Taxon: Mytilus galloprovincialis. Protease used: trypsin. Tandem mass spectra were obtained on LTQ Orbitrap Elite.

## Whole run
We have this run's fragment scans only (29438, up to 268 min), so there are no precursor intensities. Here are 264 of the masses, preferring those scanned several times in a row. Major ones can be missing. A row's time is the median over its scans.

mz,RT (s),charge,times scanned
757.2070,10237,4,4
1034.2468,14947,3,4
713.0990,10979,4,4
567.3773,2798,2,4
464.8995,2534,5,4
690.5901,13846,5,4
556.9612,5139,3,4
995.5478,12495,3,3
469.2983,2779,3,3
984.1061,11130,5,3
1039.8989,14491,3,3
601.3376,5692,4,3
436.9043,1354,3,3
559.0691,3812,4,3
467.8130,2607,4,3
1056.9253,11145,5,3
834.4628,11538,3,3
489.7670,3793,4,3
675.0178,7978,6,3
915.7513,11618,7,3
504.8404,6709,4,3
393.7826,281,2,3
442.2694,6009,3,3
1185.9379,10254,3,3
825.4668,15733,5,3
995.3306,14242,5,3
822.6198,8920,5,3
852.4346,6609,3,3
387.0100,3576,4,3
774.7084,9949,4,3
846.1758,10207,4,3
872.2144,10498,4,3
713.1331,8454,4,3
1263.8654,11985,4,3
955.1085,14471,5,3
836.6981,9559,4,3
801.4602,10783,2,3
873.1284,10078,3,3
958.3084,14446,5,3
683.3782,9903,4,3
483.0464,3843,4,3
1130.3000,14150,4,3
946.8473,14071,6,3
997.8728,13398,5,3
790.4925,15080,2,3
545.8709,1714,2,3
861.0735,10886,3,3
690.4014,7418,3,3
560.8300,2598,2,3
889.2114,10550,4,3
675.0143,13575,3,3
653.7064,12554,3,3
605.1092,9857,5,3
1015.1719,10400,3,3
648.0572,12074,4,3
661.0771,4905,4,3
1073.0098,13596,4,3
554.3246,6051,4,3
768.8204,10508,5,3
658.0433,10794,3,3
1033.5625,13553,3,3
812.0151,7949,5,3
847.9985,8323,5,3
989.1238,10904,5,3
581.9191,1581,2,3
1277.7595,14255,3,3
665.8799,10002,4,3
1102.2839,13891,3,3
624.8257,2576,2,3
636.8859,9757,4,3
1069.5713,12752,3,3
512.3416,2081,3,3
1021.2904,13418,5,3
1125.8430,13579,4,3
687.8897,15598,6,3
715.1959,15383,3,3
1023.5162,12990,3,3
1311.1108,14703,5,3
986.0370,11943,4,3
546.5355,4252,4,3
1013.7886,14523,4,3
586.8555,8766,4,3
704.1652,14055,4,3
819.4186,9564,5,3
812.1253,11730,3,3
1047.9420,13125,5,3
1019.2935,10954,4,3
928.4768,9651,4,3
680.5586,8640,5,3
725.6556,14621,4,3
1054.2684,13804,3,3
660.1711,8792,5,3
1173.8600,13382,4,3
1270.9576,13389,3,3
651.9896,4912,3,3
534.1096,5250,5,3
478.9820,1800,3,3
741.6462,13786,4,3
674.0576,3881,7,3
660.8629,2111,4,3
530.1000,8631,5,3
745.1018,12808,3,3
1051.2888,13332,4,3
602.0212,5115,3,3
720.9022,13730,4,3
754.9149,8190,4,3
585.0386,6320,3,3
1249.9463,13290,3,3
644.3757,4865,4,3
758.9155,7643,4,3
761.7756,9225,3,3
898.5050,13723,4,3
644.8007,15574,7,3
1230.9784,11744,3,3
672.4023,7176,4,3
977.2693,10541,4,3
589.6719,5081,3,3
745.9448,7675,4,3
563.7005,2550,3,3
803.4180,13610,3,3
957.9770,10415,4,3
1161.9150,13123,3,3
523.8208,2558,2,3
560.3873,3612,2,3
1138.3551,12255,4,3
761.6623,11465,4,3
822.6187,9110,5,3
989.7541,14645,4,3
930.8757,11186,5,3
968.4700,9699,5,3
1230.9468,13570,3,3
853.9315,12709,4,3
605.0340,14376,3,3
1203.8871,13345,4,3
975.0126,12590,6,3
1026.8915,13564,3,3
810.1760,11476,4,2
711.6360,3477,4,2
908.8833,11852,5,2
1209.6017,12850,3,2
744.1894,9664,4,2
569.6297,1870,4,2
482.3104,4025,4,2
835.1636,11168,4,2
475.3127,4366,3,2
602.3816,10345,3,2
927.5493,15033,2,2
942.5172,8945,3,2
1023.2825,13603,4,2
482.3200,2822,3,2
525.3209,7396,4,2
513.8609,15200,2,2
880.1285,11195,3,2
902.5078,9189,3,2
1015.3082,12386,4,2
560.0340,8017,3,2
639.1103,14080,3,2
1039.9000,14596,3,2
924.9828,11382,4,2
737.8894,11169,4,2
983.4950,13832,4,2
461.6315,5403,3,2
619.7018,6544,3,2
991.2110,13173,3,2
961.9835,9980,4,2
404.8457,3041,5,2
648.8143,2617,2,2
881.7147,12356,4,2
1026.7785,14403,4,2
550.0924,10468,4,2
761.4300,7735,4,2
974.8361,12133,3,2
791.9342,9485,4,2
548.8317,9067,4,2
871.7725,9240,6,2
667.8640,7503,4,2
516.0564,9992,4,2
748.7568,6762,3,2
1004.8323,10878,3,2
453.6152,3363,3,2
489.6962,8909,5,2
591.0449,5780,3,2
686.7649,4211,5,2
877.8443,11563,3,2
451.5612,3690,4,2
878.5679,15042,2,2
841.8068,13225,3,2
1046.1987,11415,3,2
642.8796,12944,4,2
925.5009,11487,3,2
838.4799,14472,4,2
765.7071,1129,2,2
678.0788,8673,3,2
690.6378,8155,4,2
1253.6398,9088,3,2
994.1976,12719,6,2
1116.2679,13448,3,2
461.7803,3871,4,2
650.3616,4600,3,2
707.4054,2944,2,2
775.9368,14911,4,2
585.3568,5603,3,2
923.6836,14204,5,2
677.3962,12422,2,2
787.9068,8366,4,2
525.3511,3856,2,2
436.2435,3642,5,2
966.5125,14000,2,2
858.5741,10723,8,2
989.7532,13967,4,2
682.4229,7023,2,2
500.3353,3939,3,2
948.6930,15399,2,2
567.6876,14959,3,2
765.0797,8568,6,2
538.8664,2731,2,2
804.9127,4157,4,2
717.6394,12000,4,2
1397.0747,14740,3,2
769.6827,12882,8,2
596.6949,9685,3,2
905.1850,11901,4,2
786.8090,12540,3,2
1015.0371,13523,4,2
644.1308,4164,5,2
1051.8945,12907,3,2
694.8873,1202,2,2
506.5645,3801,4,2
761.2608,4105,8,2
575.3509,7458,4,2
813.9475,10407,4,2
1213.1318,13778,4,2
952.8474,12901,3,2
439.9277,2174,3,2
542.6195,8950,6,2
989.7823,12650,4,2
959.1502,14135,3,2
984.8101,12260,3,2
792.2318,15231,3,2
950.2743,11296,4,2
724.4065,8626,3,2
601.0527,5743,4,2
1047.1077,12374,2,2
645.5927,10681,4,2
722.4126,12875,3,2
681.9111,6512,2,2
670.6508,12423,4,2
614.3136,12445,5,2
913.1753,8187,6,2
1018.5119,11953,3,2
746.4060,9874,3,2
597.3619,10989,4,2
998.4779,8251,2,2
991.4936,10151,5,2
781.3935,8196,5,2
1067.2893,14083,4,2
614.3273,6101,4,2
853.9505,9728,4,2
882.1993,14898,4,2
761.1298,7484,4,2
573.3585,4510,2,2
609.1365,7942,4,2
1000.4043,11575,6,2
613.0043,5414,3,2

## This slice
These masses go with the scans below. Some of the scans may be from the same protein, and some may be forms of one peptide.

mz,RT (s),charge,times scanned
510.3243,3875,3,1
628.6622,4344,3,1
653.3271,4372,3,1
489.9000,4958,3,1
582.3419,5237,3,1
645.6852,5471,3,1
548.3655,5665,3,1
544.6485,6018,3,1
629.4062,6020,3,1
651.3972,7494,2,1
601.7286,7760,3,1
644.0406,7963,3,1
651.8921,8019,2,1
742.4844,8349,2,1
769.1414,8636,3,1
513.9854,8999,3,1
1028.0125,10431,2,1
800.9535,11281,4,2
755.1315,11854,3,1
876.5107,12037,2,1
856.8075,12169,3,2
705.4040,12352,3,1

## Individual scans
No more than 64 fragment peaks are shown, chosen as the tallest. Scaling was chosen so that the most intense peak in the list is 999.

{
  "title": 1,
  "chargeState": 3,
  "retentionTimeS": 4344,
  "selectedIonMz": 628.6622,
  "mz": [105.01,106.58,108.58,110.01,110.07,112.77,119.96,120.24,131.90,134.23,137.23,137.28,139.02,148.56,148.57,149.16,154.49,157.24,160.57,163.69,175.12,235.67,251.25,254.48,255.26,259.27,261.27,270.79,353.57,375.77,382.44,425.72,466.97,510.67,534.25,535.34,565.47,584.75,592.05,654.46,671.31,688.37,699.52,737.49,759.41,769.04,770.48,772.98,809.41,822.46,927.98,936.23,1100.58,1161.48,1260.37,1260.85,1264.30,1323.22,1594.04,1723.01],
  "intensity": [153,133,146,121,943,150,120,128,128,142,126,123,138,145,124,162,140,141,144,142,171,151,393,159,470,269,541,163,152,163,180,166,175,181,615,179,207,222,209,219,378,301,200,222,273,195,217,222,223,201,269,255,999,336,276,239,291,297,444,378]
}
Likeliest peptide: [TMT6plex]-GSC[Carbamidomethyl]HIGGNLATNAGGLR - very likely
Peak labels: y12 (1100.58), imm(H) (110.07), b3 (534.25), b4 (671.31), y7 (688.37), y8 (759.41), y1 (175.12)

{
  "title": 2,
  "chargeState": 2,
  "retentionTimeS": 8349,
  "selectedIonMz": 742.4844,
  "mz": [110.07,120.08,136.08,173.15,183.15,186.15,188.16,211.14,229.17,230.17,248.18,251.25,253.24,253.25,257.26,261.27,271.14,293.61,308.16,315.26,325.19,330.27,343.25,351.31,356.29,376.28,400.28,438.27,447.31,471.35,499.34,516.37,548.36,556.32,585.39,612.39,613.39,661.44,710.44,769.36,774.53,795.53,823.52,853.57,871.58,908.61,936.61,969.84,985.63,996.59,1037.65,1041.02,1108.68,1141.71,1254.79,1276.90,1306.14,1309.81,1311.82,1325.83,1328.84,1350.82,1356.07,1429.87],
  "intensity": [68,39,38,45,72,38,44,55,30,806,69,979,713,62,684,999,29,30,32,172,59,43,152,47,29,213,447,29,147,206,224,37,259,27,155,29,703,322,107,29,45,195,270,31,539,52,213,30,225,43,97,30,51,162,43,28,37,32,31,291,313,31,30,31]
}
Likeliest peptide: [TMT6plex]-LGVNPILTAK[TMT6plex] - near certain
Peak labels: cleaved tag (230.17), b4 (613.39), y6 (871.58), b2 (400.28), y4 (661.44), b6 (823.52), y3 (548.36), y7 (985.63), b3 (499.34), y1 (376.28), b7 (936.61), a3 (471.35), a6 (795.53), a1 (315.26), y9 (1141.71), a4 (585.39), b1 (343.25), y2 (447.31), b5 (710.44), b8 (1037.65), int(PI-CO) (183.15), int(NPI) (325.19), int(PI) (211.14), a7 (908.61), y5 (774.53), y6-H2O (853.57), int(NPIL) (438.27), int(GVN) (271.14)

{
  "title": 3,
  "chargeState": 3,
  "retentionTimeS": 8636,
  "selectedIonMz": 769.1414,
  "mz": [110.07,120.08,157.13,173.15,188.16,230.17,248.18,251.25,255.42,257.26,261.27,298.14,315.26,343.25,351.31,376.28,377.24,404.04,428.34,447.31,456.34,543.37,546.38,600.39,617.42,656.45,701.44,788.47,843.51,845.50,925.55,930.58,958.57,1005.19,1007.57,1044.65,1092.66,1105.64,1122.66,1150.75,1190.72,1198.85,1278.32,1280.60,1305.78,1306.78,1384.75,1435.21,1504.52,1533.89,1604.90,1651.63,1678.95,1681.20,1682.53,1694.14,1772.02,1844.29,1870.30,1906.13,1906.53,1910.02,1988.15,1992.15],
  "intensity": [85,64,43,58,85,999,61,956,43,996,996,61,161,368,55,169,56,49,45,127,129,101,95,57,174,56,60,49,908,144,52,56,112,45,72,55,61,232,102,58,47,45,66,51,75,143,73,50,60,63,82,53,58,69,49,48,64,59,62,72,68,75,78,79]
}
Likeliest peptide: [TMT6plex]-LISGTSGLFK[TMT6plex]PEAVAK[TMT6plex] - near certain
Peak labels: cleaved tag (230.17), y6 (843.51), b1 (343.25), b9 (1105.64), y4 (617.42), y1 (376.28), a1 (315.26), b7 (845.50), b2 (456.34), y2 (447.31), b8 (958.57), b3 (543.37), y3 (546.38), imm(F) (120.08), int(PEA) (298.14), b5 (701.44), b4 (600.39), a8 (930.58), y14^2 (925.55), b6 (788.47), a2 (428.34)

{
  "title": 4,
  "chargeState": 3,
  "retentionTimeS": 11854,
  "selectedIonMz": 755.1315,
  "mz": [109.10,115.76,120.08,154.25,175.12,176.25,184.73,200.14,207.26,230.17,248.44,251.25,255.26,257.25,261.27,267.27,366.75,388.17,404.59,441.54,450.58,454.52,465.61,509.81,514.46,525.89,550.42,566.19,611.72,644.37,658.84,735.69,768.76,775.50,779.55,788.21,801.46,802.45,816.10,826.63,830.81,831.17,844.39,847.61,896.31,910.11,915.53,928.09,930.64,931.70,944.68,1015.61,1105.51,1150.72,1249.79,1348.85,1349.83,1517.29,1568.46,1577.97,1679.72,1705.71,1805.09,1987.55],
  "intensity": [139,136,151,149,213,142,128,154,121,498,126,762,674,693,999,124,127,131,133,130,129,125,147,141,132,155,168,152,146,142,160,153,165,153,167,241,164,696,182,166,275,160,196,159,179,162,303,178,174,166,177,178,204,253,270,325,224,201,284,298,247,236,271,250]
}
Likeliest peptide: [Acetyl]-SSLK[TMT6plex]DIVVLYQTLK[TMT6plex]R - toss-up
Peak labels: b5 (802.45), cleaved tag (230.17), y9 (1348.85), b6 (915.53), y8 (1249.79), y7 (1150.72), y1 (175.12), b12-NH3^2 (801.46)

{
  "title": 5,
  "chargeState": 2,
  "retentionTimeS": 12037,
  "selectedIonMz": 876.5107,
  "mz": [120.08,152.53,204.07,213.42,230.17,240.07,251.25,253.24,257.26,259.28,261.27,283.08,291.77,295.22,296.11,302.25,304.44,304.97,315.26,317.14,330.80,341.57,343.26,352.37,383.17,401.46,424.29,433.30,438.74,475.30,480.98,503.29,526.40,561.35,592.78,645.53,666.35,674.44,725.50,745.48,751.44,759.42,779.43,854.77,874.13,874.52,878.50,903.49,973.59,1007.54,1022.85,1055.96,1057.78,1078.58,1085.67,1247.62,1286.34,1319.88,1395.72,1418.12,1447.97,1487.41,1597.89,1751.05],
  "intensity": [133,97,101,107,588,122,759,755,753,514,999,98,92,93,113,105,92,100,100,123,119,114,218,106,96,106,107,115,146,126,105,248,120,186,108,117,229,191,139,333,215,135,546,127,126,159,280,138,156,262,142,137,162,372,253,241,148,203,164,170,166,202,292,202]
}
Likeliest peptide: [TMT6plex]-LC[Carbamidomethyl]YLVEALQGK[TMT6plex] - near certain
Peak labels: cleaved tag (230.17), b4 (779.43), b7 (1078.58), y5 (745.48), b5 (878.50), b6 (1007.54), b2 (503.29), b3 (666.35), b1 (343.26), a4 (751.44), y4 (674.44), y3 (561.35), y6 (874.52), y7 (973.59), a2 (475.30), y2 (433.30), a1 (315.26)

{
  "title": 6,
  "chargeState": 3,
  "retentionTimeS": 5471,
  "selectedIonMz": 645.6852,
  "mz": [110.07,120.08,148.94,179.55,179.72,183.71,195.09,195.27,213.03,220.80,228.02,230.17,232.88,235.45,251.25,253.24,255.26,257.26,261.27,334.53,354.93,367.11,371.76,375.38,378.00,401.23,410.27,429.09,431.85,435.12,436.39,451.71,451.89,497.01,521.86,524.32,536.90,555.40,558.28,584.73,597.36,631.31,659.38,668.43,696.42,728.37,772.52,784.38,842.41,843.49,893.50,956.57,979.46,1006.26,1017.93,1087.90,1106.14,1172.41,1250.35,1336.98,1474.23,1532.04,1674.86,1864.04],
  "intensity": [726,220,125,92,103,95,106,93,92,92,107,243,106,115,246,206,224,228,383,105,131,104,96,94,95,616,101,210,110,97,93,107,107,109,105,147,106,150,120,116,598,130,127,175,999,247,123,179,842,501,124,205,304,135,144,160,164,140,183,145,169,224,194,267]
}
Likeliest peptide: [TMT6plex]-GNPVVFIHGGPGGGTSPR - very likely
Peak labels: b5 (696.42), y10 (842.41), imm(H) (110.07), b2 (401.23), b4 (597.36), b6 (843.49), y11 (979.46), y8 (728.37), cleaved tag (230.17), imm(F) (120.08), b7 (956.57), a5 (668.43), y7 (631.31), int(HG) (195.09)

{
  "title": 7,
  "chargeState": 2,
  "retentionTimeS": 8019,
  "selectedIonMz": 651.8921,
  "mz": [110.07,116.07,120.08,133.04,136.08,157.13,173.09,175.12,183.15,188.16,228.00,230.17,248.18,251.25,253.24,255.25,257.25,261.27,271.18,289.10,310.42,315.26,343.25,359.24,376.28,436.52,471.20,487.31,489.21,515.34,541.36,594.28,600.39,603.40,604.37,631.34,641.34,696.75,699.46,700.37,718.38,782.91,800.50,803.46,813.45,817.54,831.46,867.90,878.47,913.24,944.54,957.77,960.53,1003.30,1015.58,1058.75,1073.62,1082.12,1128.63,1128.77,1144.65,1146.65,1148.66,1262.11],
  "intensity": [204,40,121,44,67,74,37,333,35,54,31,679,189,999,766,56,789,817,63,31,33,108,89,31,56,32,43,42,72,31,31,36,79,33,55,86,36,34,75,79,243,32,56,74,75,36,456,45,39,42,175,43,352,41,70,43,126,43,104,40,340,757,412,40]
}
Likeliest peptide: [TMT6plex]-IC[Carbamidomethyl]QSLIALR - near certain
Peak labels: cleaved tag (230.17), b5 (831.46), y8 (960.53), y1 (175.12), b4 (718.38), b6 (944.54), a1 (315.26), b1 (343.25), b3 (631.34), b4-H2O (700.37), b5-H2O (813.45), a5 (803.46), int(C[Carbamidomethyl]QSL) (489.21), b7 (1015.58), y2-NH3 (271.18), y7 (800.50), imm(C(cam)) (133.04), y3 (359.24)

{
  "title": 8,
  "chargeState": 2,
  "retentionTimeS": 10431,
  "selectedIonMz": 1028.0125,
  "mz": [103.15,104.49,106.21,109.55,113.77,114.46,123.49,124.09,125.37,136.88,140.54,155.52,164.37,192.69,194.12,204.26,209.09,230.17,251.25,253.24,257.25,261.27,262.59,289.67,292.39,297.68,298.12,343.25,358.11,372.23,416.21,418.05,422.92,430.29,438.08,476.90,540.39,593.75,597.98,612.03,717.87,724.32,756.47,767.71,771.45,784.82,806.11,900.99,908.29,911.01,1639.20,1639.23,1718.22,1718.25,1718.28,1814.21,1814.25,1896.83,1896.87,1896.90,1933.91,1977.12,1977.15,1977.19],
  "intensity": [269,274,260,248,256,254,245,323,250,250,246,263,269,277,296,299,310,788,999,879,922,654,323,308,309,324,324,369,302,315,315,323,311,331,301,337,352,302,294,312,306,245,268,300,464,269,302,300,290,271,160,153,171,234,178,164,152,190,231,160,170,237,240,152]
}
Likeliest peptide: [TMT6plex]-LSAAQAWSTWEMTTSR - very likely
Peak labels: cleaved tag (230.17), b6 (771.45), b1 (343.25), b2 (430.29), y6 (724.32)

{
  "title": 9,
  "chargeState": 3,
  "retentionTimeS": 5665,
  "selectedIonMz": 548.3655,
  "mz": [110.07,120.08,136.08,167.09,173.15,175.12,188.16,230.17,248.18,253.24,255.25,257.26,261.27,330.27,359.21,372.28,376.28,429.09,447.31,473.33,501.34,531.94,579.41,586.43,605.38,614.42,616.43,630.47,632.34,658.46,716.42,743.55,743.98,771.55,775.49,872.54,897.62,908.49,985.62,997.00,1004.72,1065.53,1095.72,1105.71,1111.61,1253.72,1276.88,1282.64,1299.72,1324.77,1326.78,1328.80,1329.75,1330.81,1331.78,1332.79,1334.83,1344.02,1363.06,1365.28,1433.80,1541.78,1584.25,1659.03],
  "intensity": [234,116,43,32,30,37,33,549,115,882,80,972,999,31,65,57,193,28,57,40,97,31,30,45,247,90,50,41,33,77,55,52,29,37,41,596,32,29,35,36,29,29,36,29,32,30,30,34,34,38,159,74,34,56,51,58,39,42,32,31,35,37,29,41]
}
Likeliest peptide: [TMT6plex]-AK[TMT6plex]IPGIGTAK[TMT6plex] - near certain
Peak labels: y7 (872.54), cleaved tag (230.17), y4 (605.38), y1 (376.28), b2 (658.46), y2 (447.31), a3 (743.55), a2 (630.47), y6 (775.49), b3 (771.55), b7 (1095.72), y8 (985.62)

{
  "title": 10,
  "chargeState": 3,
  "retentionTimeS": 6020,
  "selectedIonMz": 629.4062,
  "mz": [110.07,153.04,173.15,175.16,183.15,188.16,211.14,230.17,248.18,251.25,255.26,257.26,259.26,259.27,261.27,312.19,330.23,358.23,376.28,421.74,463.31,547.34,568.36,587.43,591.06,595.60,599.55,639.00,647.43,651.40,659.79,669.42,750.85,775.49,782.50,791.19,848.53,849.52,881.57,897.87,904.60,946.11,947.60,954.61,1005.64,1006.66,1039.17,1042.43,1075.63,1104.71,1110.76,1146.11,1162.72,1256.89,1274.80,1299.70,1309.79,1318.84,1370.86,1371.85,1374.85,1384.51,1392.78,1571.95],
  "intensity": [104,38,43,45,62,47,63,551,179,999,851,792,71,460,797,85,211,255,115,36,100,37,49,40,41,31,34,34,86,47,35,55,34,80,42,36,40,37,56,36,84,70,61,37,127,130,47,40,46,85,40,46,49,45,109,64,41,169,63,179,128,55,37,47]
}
Likeliest peptide: [TMT6plex]-QPITLVTGNK[TMT6plex]K[TMT6plex] - near certain
Peak labels: cleaved tag (230.17), b1 (358.23), a1 (330.23), y8 (1318.84), y5 (1005.64), y1 (376.28), y6 (1104.71), y4 (904.60), b6 (881.57), b4 (669.42), b3 (568.36), b4-H2O (651.40), b5 (782.50)

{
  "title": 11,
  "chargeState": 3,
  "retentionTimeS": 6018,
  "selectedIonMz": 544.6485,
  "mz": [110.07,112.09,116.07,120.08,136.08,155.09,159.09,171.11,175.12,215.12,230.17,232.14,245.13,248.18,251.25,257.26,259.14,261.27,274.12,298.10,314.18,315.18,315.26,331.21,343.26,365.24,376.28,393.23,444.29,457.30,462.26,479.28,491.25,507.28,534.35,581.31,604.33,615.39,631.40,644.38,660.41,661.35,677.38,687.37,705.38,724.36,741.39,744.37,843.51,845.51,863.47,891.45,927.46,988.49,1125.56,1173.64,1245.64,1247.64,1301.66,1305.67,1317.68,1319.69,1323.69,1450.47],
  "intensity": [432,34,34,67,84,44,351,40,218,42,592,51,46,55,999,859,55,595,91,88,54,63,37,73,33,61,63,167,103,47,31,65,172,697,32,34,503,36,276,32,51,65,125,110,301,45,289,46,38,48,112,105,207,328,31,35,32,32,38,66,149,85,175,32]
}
Likeliest peptide: [TMT6plex]-GK[TMT6plex]PFYFGTTR - very likely
Peak labels: cleaved tag (230.17), y8 (988.49), y1 (175.12), imm(Y) (136.08), imm(F) (120.08), y2-NH3 (259.14), y6 (744.37), y5 (581.31), imm(R-NH3) (112.09)
Probably mixed in: [TMT6plex]-YNPTWHC[Carbamidomethyl]IVGR (3+), giving y2 (232.14), y3 (331.21), y4 (444.29), b2 (507.28), y5 (604.33), b4 (705.38), y6 (741.39), y7 (927.46), y9 (1125.56)

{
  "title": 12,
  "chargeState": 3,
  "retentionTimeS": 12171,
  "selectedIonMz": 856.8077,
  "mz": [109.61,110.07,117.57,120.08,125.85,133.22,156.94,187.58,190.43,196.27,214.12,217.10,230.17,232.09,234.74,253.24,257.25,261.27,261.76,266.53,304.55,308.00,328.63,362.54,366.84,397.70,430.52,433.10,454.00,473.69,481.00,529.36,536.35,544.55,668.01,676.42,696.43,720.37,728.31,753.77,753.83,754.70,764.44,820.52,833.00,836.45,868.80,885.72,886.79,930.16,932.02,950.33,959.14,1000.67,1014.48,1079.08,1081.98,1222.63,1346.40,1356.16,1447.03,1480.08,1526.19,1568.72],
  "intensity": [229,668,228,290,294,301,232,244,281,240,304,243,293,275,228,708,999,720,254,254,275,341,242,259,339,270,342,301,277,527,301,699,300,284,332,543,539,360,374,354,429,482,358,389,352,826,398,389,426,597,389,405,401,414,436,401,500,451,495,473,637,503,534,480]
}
Likeliest peptide: [TMT6plex]-LSVFC[Carbamidomethyl]NNQLILGC[Carbamidomethyl]PVTFK[TMT6plex] - toss-up
Peak labels: b5 (836.45), b3 (529.36), b4 (676.42), y5 (820.52), cleaved tag (230.17), imm(F) (120.08)

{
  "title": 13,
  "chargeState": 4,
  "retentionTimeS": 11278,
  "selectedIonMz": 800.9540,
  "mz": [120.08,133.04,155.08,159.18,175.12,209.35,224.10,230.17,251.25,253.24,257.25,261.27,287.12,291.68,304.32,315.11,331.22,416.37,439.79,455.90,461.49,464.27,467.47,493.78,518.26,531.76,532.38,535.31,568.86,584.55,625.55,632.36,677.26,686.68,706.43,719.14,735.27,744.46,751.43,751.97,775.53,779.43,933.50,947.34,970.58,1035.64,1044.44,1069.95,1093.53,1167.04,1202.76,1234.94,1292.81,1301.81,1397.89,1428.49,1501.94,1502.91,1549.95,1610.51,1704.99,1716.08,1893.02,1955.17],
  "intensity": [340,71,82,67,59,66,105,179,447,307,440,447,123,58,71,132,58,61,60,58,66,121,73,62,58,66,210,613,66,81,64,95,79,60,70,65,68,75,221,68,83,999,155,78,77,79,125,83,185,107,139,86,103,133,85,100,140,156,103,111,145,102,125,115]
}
Likeliest peptide: [TMT6plex]-FSAPFPGC[Carbamidomethyl]FVFNVSLVTK[TMT6plex]PDK[TMT6plex]R - near certain
Peak labels: b5 (779.43), b3 (535.31), imm(F) (120.08), a5 (751.43), y2 (532.38), b8 (1093.53), cleaved tag (230.17), b7 (933.50), y9 (1501.94), y6 (1202.76), y7 (1301.81), int(PGC[Carbamidomethyl]) (315.11), b2 (464.27), b4 (632.36), y8-NH3 (1397.89), y4 (744.46), imm(C(cam)) (133.04), y1 (175.12)

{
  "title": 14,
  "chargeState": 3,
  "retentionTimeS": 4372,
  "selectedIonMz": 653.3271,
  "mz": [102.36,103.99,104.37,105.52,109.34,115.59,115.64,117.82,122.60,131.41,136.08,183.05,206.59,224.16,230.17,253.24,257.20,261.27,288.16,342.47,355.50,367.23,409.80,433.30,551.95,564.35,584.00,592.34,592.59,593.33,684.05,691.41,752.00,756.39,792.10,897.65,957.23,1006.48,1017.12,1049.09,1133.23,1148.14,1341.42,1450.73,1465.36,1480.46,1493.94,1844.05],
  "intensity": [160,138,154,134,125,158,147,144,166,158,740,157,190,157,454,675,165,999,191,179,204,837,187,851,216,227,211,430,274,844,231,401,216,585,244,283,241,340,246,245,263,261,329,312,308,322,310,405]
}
Likeliest peptide: [TMT6plex]-HPQVC[Carbamidomethyl]TSYYC[Carbamidomethyl]GK[TMT6plex] - near certain
Peak labels: y2 (433.30), y3 (593.33), b1 (367.23), imm(Y) (136.08), y4 (756.39), cleaved tag (230.17), b3 (592.34), b4 (691.41), y6 (1006.48), a3 (564.35), b3-NH3^2 (288.16)

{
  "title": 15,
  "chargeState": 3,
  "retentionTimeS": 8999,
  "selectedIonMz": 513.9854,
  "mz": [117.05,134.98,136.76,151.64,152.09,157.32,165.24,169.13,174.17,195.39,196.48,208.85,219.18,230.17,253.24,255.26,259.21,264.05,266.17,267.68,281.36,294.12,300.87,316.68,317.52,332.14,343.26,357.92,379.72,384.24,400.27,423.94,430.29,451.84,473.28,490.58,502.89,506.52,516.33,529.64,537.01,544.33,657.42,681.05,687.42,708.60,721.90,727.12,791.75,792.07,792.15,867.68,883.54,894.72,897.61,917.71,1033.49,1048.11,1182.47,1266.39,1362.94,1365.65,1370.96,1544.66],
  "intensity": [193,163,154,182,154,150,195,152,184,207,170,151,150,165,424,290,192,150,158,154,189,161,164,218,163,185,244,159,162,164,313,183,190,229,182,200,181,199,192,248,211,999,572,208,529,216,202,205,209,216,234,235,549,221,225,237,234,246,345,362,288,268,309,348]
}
Likeliest peptide: [TMT6plex]-LSNIPVTIIQGR - near certain
Peak labels: b3 (544.33), b4 (657.42), y8 (883.54), y6 (687.42), b1 (343.26), a3 (516.33), b2 (430.29), y4 (473.28), cleaved tag (230.17)

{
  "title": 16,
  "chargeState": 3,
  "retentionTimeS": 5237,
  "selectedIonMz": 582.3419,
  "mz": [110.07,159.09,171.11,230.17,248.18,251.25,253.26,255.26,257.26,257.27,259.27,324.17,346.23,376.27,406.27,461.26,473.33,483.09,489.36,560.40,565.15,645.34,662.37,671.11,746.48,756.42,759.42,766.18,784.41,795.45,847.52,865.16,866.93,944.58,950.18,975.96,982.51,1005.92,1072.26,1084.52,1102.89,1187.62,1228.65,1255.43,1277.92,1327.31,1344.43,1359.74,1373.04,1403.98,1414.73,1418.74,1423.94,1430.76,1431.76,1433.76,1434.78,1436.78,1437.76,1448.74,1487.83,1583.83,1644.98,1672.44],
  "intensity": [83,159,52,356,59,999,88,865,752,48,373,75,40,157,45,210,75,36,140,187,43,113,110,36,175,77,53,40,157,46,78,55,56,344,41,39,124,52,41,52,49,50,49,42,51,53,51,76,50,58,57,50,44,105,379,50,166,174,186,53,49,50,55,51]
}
Likeliest peptide: [TMT6plex]-GSSPSRPTWALK[TMT6plex] - near certain
Peak labels: cleaved tag (230.17), y6 (944.58), b3 (461.26), y3 (560.40), y4 (746.48), imm(W) (159.09), b6-NH3 (784.41), y1 (376.27), y2 (489.36), b8-NH3 (982.51), b5 (645.34), y5 (847.52), a2 (346.23)

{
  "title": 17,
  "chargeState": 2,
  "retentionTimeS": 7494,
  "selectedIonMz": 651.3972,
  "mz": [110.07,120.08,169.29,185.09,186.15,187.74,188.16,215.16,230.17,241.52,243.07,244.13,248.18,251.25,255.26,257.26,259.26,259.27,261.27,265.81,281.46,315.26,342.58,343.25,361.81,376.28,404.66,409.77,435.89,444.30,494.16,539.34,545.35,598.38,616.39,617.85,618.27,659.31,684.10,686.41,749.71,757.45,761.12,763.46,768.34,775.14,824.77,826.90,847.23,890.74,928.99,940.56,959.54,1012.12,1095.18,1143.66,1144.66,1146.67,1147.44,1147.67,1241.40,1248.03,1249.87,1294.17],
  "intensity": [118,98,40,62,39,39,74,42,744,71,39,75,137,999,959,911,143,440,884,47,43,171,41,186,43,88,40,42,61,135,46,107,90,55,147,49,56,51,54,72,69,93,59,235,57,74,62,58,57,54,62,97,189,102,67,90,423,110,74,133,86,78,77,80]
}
Likeliest peptide: [TMT6plex]-LTTAFYK[TMT6plex] - near certain
Peak labels: cleaved tag (230.17), b5 (763.46), y6 (959.54), b1 (343.25), a1 (315.26), b4 (616.39), b2 (444.30), y2 (539.34), imm(F) (120.08), y4 (757.45), b3 (545.35), y1 (376.28), y3 (686.41), b4-H2O (598.38)

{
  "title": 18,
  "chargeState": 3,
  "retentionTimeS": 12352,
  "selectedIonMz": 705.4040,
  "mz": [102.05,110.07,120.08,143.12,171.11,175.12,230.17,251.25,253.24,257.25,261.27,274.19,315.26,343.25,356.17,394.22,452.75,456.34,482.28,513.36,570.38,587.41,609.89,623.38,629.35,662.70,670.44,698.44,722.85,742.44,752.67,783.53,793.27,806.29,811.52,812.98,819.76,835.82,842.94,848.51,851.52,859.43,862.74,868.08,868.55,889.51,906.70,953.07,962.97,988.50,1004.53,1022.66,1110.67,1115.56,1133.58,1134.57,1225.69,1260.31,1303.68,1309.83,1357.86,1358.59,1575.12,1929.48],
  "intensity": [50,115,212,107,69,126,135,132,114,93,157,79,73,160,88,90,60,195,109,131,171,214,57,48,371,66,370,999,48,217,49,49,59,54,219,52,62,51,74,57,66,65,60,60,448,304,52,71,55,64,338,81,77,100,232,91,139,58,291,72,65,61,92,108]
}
Likeliest peptide: [TMT6plex]-LLGGQIGLEDFIFAHVR - near certain
Peak labels: b5 (698.44), b7 (868.55), y5 (629.35), a5 (670.44), y8 (1004.53), y7 (889.51), y11 (1303.68), y9 (1133.58), b6 (811.52), y6 (742.44), imm(F) (120.08), b2 (456.34), b4 (570.38), b1 (343.25), b10 (1225.69), cleaved tag (230.17), b3 (513.36), y1 (175.12), imm(H) (110.07), y4 (482.28), int(LG-CO) (143.12), y9-H2O (1115.56), y3-NH3 (394.22), int(FAH) (356.17), y2 (274.19), b9 (1110.67), a1 (315.26), int(LG) (171.11), b7-NH3 (851.52), imm(E) (102.05), a6 (783.53)

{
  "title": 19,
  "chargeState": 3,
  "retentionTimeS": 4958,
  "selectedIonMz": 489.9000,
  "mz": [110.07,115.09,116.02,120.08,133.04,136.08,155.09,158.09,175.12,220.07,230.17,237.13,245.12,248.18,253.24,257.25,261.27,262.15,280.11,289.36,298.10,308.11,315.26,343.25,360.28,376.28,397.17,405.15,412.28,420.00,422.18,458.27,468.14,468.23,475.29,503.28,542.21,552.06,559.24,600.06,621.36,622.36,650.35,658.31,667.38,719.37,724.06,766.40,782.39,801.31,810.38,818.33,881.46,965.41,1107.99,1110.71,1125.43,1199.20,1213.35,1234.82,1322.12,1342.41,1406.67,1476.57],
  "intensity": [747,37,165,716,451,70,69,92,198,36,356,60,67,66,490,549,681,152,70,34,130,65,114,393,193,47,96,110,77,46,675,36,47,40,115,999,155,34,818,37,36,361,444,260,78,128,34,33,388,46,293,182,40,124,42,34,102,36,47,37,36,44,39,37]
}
Likeliest peptide: [TMT6plex]-LC[Carbamidomethyl]FC[Carbamidomethyl]VHC[Carbamidomethyl]SR - near certain
Peak labels: b2 (503.28), y4 (559.24), imm(H) (110.07), imm(F) (120.08), y3 (422.18), imm(C(cam)) (133.04), b3 (650.35), b1 (343.25), a4 (782.39), a3 (622.36), cleaved tag (230.17), b4 (810.38), y5 (658.31), y1 (175.12), y6 (818.33), y4-NH3 (542.21), y2 (262.15), int(HC[Carbamidomethyl]) (298.10), y7 (965.41), a2 (475.29), a1 (315.26), y3-NH3 (405.15), y8 (1125.43), int(C[Carbamidomethyl]VH) (397.17), y1-NH3 (158.09), int(C[Carbamidomethyl]F-CO) (280.11), y2-NH3 (245.12), int(C[Carbamidomethyl]F) (308.11), int(VH) (237.13), int(C[Carbamidomethyl]FC[Carbamidomethyl]) (468.14), y6-NH3 (801.31)

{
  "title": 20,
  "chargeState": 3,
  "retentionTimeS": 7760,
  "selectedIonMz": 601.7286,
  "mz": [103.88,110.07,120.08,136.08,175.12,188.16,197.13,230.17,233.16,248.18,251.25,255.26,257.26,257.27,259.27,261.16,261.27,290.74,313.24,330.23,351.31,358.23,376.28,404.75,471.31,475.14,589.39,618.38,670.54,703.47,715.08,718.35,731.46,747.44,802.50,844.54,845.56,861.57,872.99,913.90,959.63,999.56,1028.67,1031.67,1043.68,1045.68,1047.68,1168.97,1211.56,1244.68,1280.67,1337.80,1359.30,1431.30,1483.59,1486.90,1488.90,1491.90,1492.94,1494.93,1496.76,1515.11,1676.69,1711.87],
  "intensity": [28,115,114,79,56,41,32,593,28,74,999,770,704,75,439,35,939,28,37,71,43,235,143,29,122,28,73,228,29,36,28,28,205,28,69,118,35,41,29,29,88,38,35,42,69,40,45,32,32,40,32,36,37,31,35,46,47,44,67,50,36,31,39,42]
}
Likeliest peptide: [TMT6plex]-QIFLIK[TMT6plex]PEK[TMT6plex] - near certain
Peak labels: cleaved tag (230.17), b1 (358.23), b3 (618.38), b4 (731.46), y1 (376.28), b2 (471.31), b5 (844.54), imm(F) (120.08), y4 (959.63), a1 (330.23), a4 (703.47)

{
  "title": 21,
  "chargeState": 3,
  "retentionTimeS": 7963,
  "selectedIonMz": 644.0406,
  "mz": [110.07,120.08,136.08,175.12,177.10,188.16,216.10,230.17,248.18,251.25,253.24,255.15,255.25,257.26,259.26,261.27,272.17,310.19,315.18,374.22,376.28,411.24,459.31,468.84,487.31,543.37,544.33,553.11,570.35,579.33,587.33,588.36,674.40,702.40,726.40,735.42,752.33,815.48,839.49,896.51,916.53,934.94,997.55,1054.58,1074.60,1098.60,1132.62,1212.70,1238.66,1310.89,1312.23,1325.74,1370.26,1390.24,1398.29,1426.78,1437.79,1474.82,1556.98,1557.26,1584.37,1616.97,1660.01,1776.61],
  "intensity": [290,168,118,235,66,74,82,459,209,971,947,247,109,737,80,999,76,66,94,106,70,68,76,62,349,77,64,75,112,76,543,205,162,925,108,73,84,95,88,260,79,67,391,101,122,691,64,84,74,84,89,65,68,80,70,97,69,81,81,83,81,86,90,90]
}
Likeliest peptide: [TMT6plex]-GSLTNITTGLRPFAPR - near certain
Peak labels: b5 (702.40), y10-NH3 (1098.60), y5 (587.33), cleaved tag (230.17), y9-NH3 (997.55), b3 (487.31), y8-NH3 (896.51), y2-NH3 (255.15), y1 (175.12), imm(F) (120.08), a5 (674.40), b9 (1074.60), b4-H2O (570.35), y6-NH3 (726.40), b2 (374.22), y13-NH3 (1426.78), b6 (815.48), y7-NH3 (839.49), int(TN) (216.10), b7 (916.53), y2 (272.17), a3 (459.31), y12-NH3 (1325.74)

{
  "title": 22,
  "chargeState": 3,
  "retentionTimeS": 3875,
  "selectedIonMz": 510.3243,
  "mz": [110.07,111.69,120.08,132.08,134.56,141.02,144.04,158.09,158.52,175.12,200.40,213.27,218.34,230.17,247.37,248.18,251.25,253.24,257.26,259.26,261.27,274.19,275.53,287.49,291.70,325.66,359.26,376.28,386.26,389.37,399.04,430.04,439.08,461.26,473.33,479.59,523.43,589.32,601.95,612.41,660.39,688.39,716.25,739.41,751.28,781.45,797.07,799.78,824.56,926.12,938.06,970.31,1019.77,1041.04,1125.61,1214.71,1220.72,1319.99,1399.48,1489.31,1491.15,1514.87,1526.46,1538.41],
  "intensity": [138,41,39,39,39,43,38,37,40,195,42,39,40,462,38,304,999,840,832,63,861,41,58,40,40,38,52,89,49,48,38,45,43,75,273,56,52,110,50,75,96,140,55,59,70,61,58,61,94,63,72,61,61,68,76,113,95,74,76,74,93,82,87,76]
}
Likeliest peptide: [TMT6plex]-GSSQVVLRPK[TMT6plex] - very likely
Peak labels: cleaved tag (230.17), y2 (473.33), b5 (688.39), b4 (589.32), a5 (660.39), y5-NH3 (824.56), y1 (376.28), b3 (461.26), y3-NH3 (612.41)

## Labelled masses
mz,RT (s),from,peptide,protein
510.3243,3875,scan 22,[TMT6plex]-GSSQVVLRPK[TMT6plex],"D-2-hydroxyglutarate dehydrogenase, mitochondrial (A0A8B6DE59)"
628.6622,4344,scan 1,[TMT6plex]-GSC[Carbamidomethyl]HIGGNLATNAGGLR,"D-2-hydroxyglutarate dehydrogenase, mitochondrial (A0A8B6DE59)"
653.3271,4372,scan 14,[TMT6plex]-HPQVC[Carbamidomethyl]TSYYC[Carbamidomethyl]GK[TMT6plex],Myticin C isoform k (G3EST5)
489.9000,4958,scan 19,[TMT6plex]-LC[Carbamidomethyl]FC[Carbamidomethyl]VHC[Carbamidomethyl]SR,Myticin C isoform k (G3EST5)
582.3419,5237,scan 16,[TMT6plex]-GSSPSRPTWALK[TMT6plex],WSC domain-containing protein (A0A8B6FL04)
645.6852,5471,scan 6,[TMT6plex]-GNPVVFIHGGPGGGTSPR,Proline iminopeptidase (A0A8B6FIV8)
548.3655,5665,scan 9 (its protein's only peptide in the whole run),[TMT6plex]-AK[TMT6plex]IPGIGTAK[TMT6plex],CS domain-containing protein (A0A8B6DIV7) (rests on one peptide)
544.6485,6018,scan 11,[TMT6plex]-GK[TMT6plex]PFYFGTTR,WSC domain-containing protein (A0A8B6FL04)
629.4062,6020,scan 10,[TMT6plex]-QPITLVTGNK[TMT6plex]K[TMT6plex],Inosine triphosphate pyrophosphatase (A0A8B6HH69)
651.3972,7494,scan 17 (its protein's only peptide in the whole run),[TMT6plex]-LTTAFYK[TMT6plex],Retinoid-inducible serine carboxypeptidase (A0A8B6FDV4) (rests on one peptide)
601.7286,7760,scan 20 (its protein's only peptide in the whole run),[TMT6plex]-QIFLIK[TMT6plex]PEK[TMT6plex],Phosphoribosylaminoimidazolecarboxamide formyltransferase / IMP cyclohydrolase (A0A8B6E7X0) (rests on one peptide)
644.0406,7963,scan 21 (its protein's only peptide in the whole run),[TMT6plex]-GSLTNITTGLRPFAPR,CAP-Gly domain-containing protein (A0A8B6E8G8) (rests on one peptide)
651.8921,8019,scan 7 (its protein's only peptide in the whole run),[TMT6plex]-IC[Carbamidomethyl]QSLIALR,MYND-type domain-containing protein (A0A8B6FE35) (rests on one peptide)
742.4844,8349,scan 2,[TMT6plex]-LGVNPILTAK[TMT6plex],Filamin (A0A8B6DL76)
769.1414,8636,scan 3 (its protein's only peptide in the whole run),[TMT6plex]-LISGTSGLFK[TMT6plex]PEAVAK[TMT6plex],3-dehydrosphinganine reductase (A0A8B6E3T9) (rests on one peptide)
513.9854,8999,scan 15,[TMT6plex]-LSNIPVTIIQGR,Proline iminopeptidase (A0A8B6FIV8)
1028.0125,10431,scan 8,[TMT6plex]-LSAAQAWSTWEMTTSR,Proline iminopeptidase (A0A8B6FIV8)
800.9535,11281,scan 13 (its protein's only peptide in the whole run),[TMT6plex]-FSAPFPGC[Carbamidomethyl]FVFNVSLVTK[TMT6plex]PDK[TMT6plex]R,C1q domain-containing protein (A0A8B6DVP0) (rests on one peptide)
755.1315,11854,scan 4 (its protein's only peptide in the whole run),[Acetyl]-SSLK[TMT6plex]DIVVLYQTLK[TMT6plex]R (uncertain),"26S proteasome non-ATPase regulatory subunit 8 (A0A8B6CYZ6), if the peptide is right (rests on one peptide)"
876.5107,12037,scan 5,[TMT6plex]-LC[Carbamidomethyl]YLVEALQGK[TMT6plex],Filamin (A0A8B6DL76)
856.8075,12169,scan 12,[TMT6plex]-LSVFC[Carbamidomethyl]NNQLILGC[Carbamidomethyl]PVTFK[TMT6plex] (uncertain),"Filamin (A0A8B6DL76), if the peptide is right"
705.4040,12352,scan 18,[TMT6plex]-LLGGQIGLEDFIFAHVR,PDZ domain-containing protein GIPC (A0A8B6EDJ9)

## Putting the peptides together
- Scans 1 and 22: 2 peptides of D-2-hydroxyglutarate dehydrogenase, mitochondrial (MGAL_10B075074, A0A8B6DE59). These scans cover residues 88-97 and 186-202 of its 513 residues.
- Scans 2 and 5: 2 peptides of Filamin (MGAL_10B000650, A0A8B6DL76). These scans cover residues 60-70 and 304-313 of its 2050 residues. Scan 12 may belong here too.
- Scans 6, 8 and 15: 3 peptides of Proline iminopeptidase (MGAL_10B006652, A0A8B6FIV8). These scans cover residues 37-54, 194-209 and 256-267 of its 318 residues.
- Scans 11 and 16: 2 peptides of WSC domain-containing protein (MGAL_10B035930, A0A8B6FL04). These scans cover residues 62-71 and 81-92 of its 559 residues.
- Scans 14 and 19: 2 peptides of Myticin C isoform k (G3EST5). These scans cover residues 21-32 and 52-60 of its 96 residues.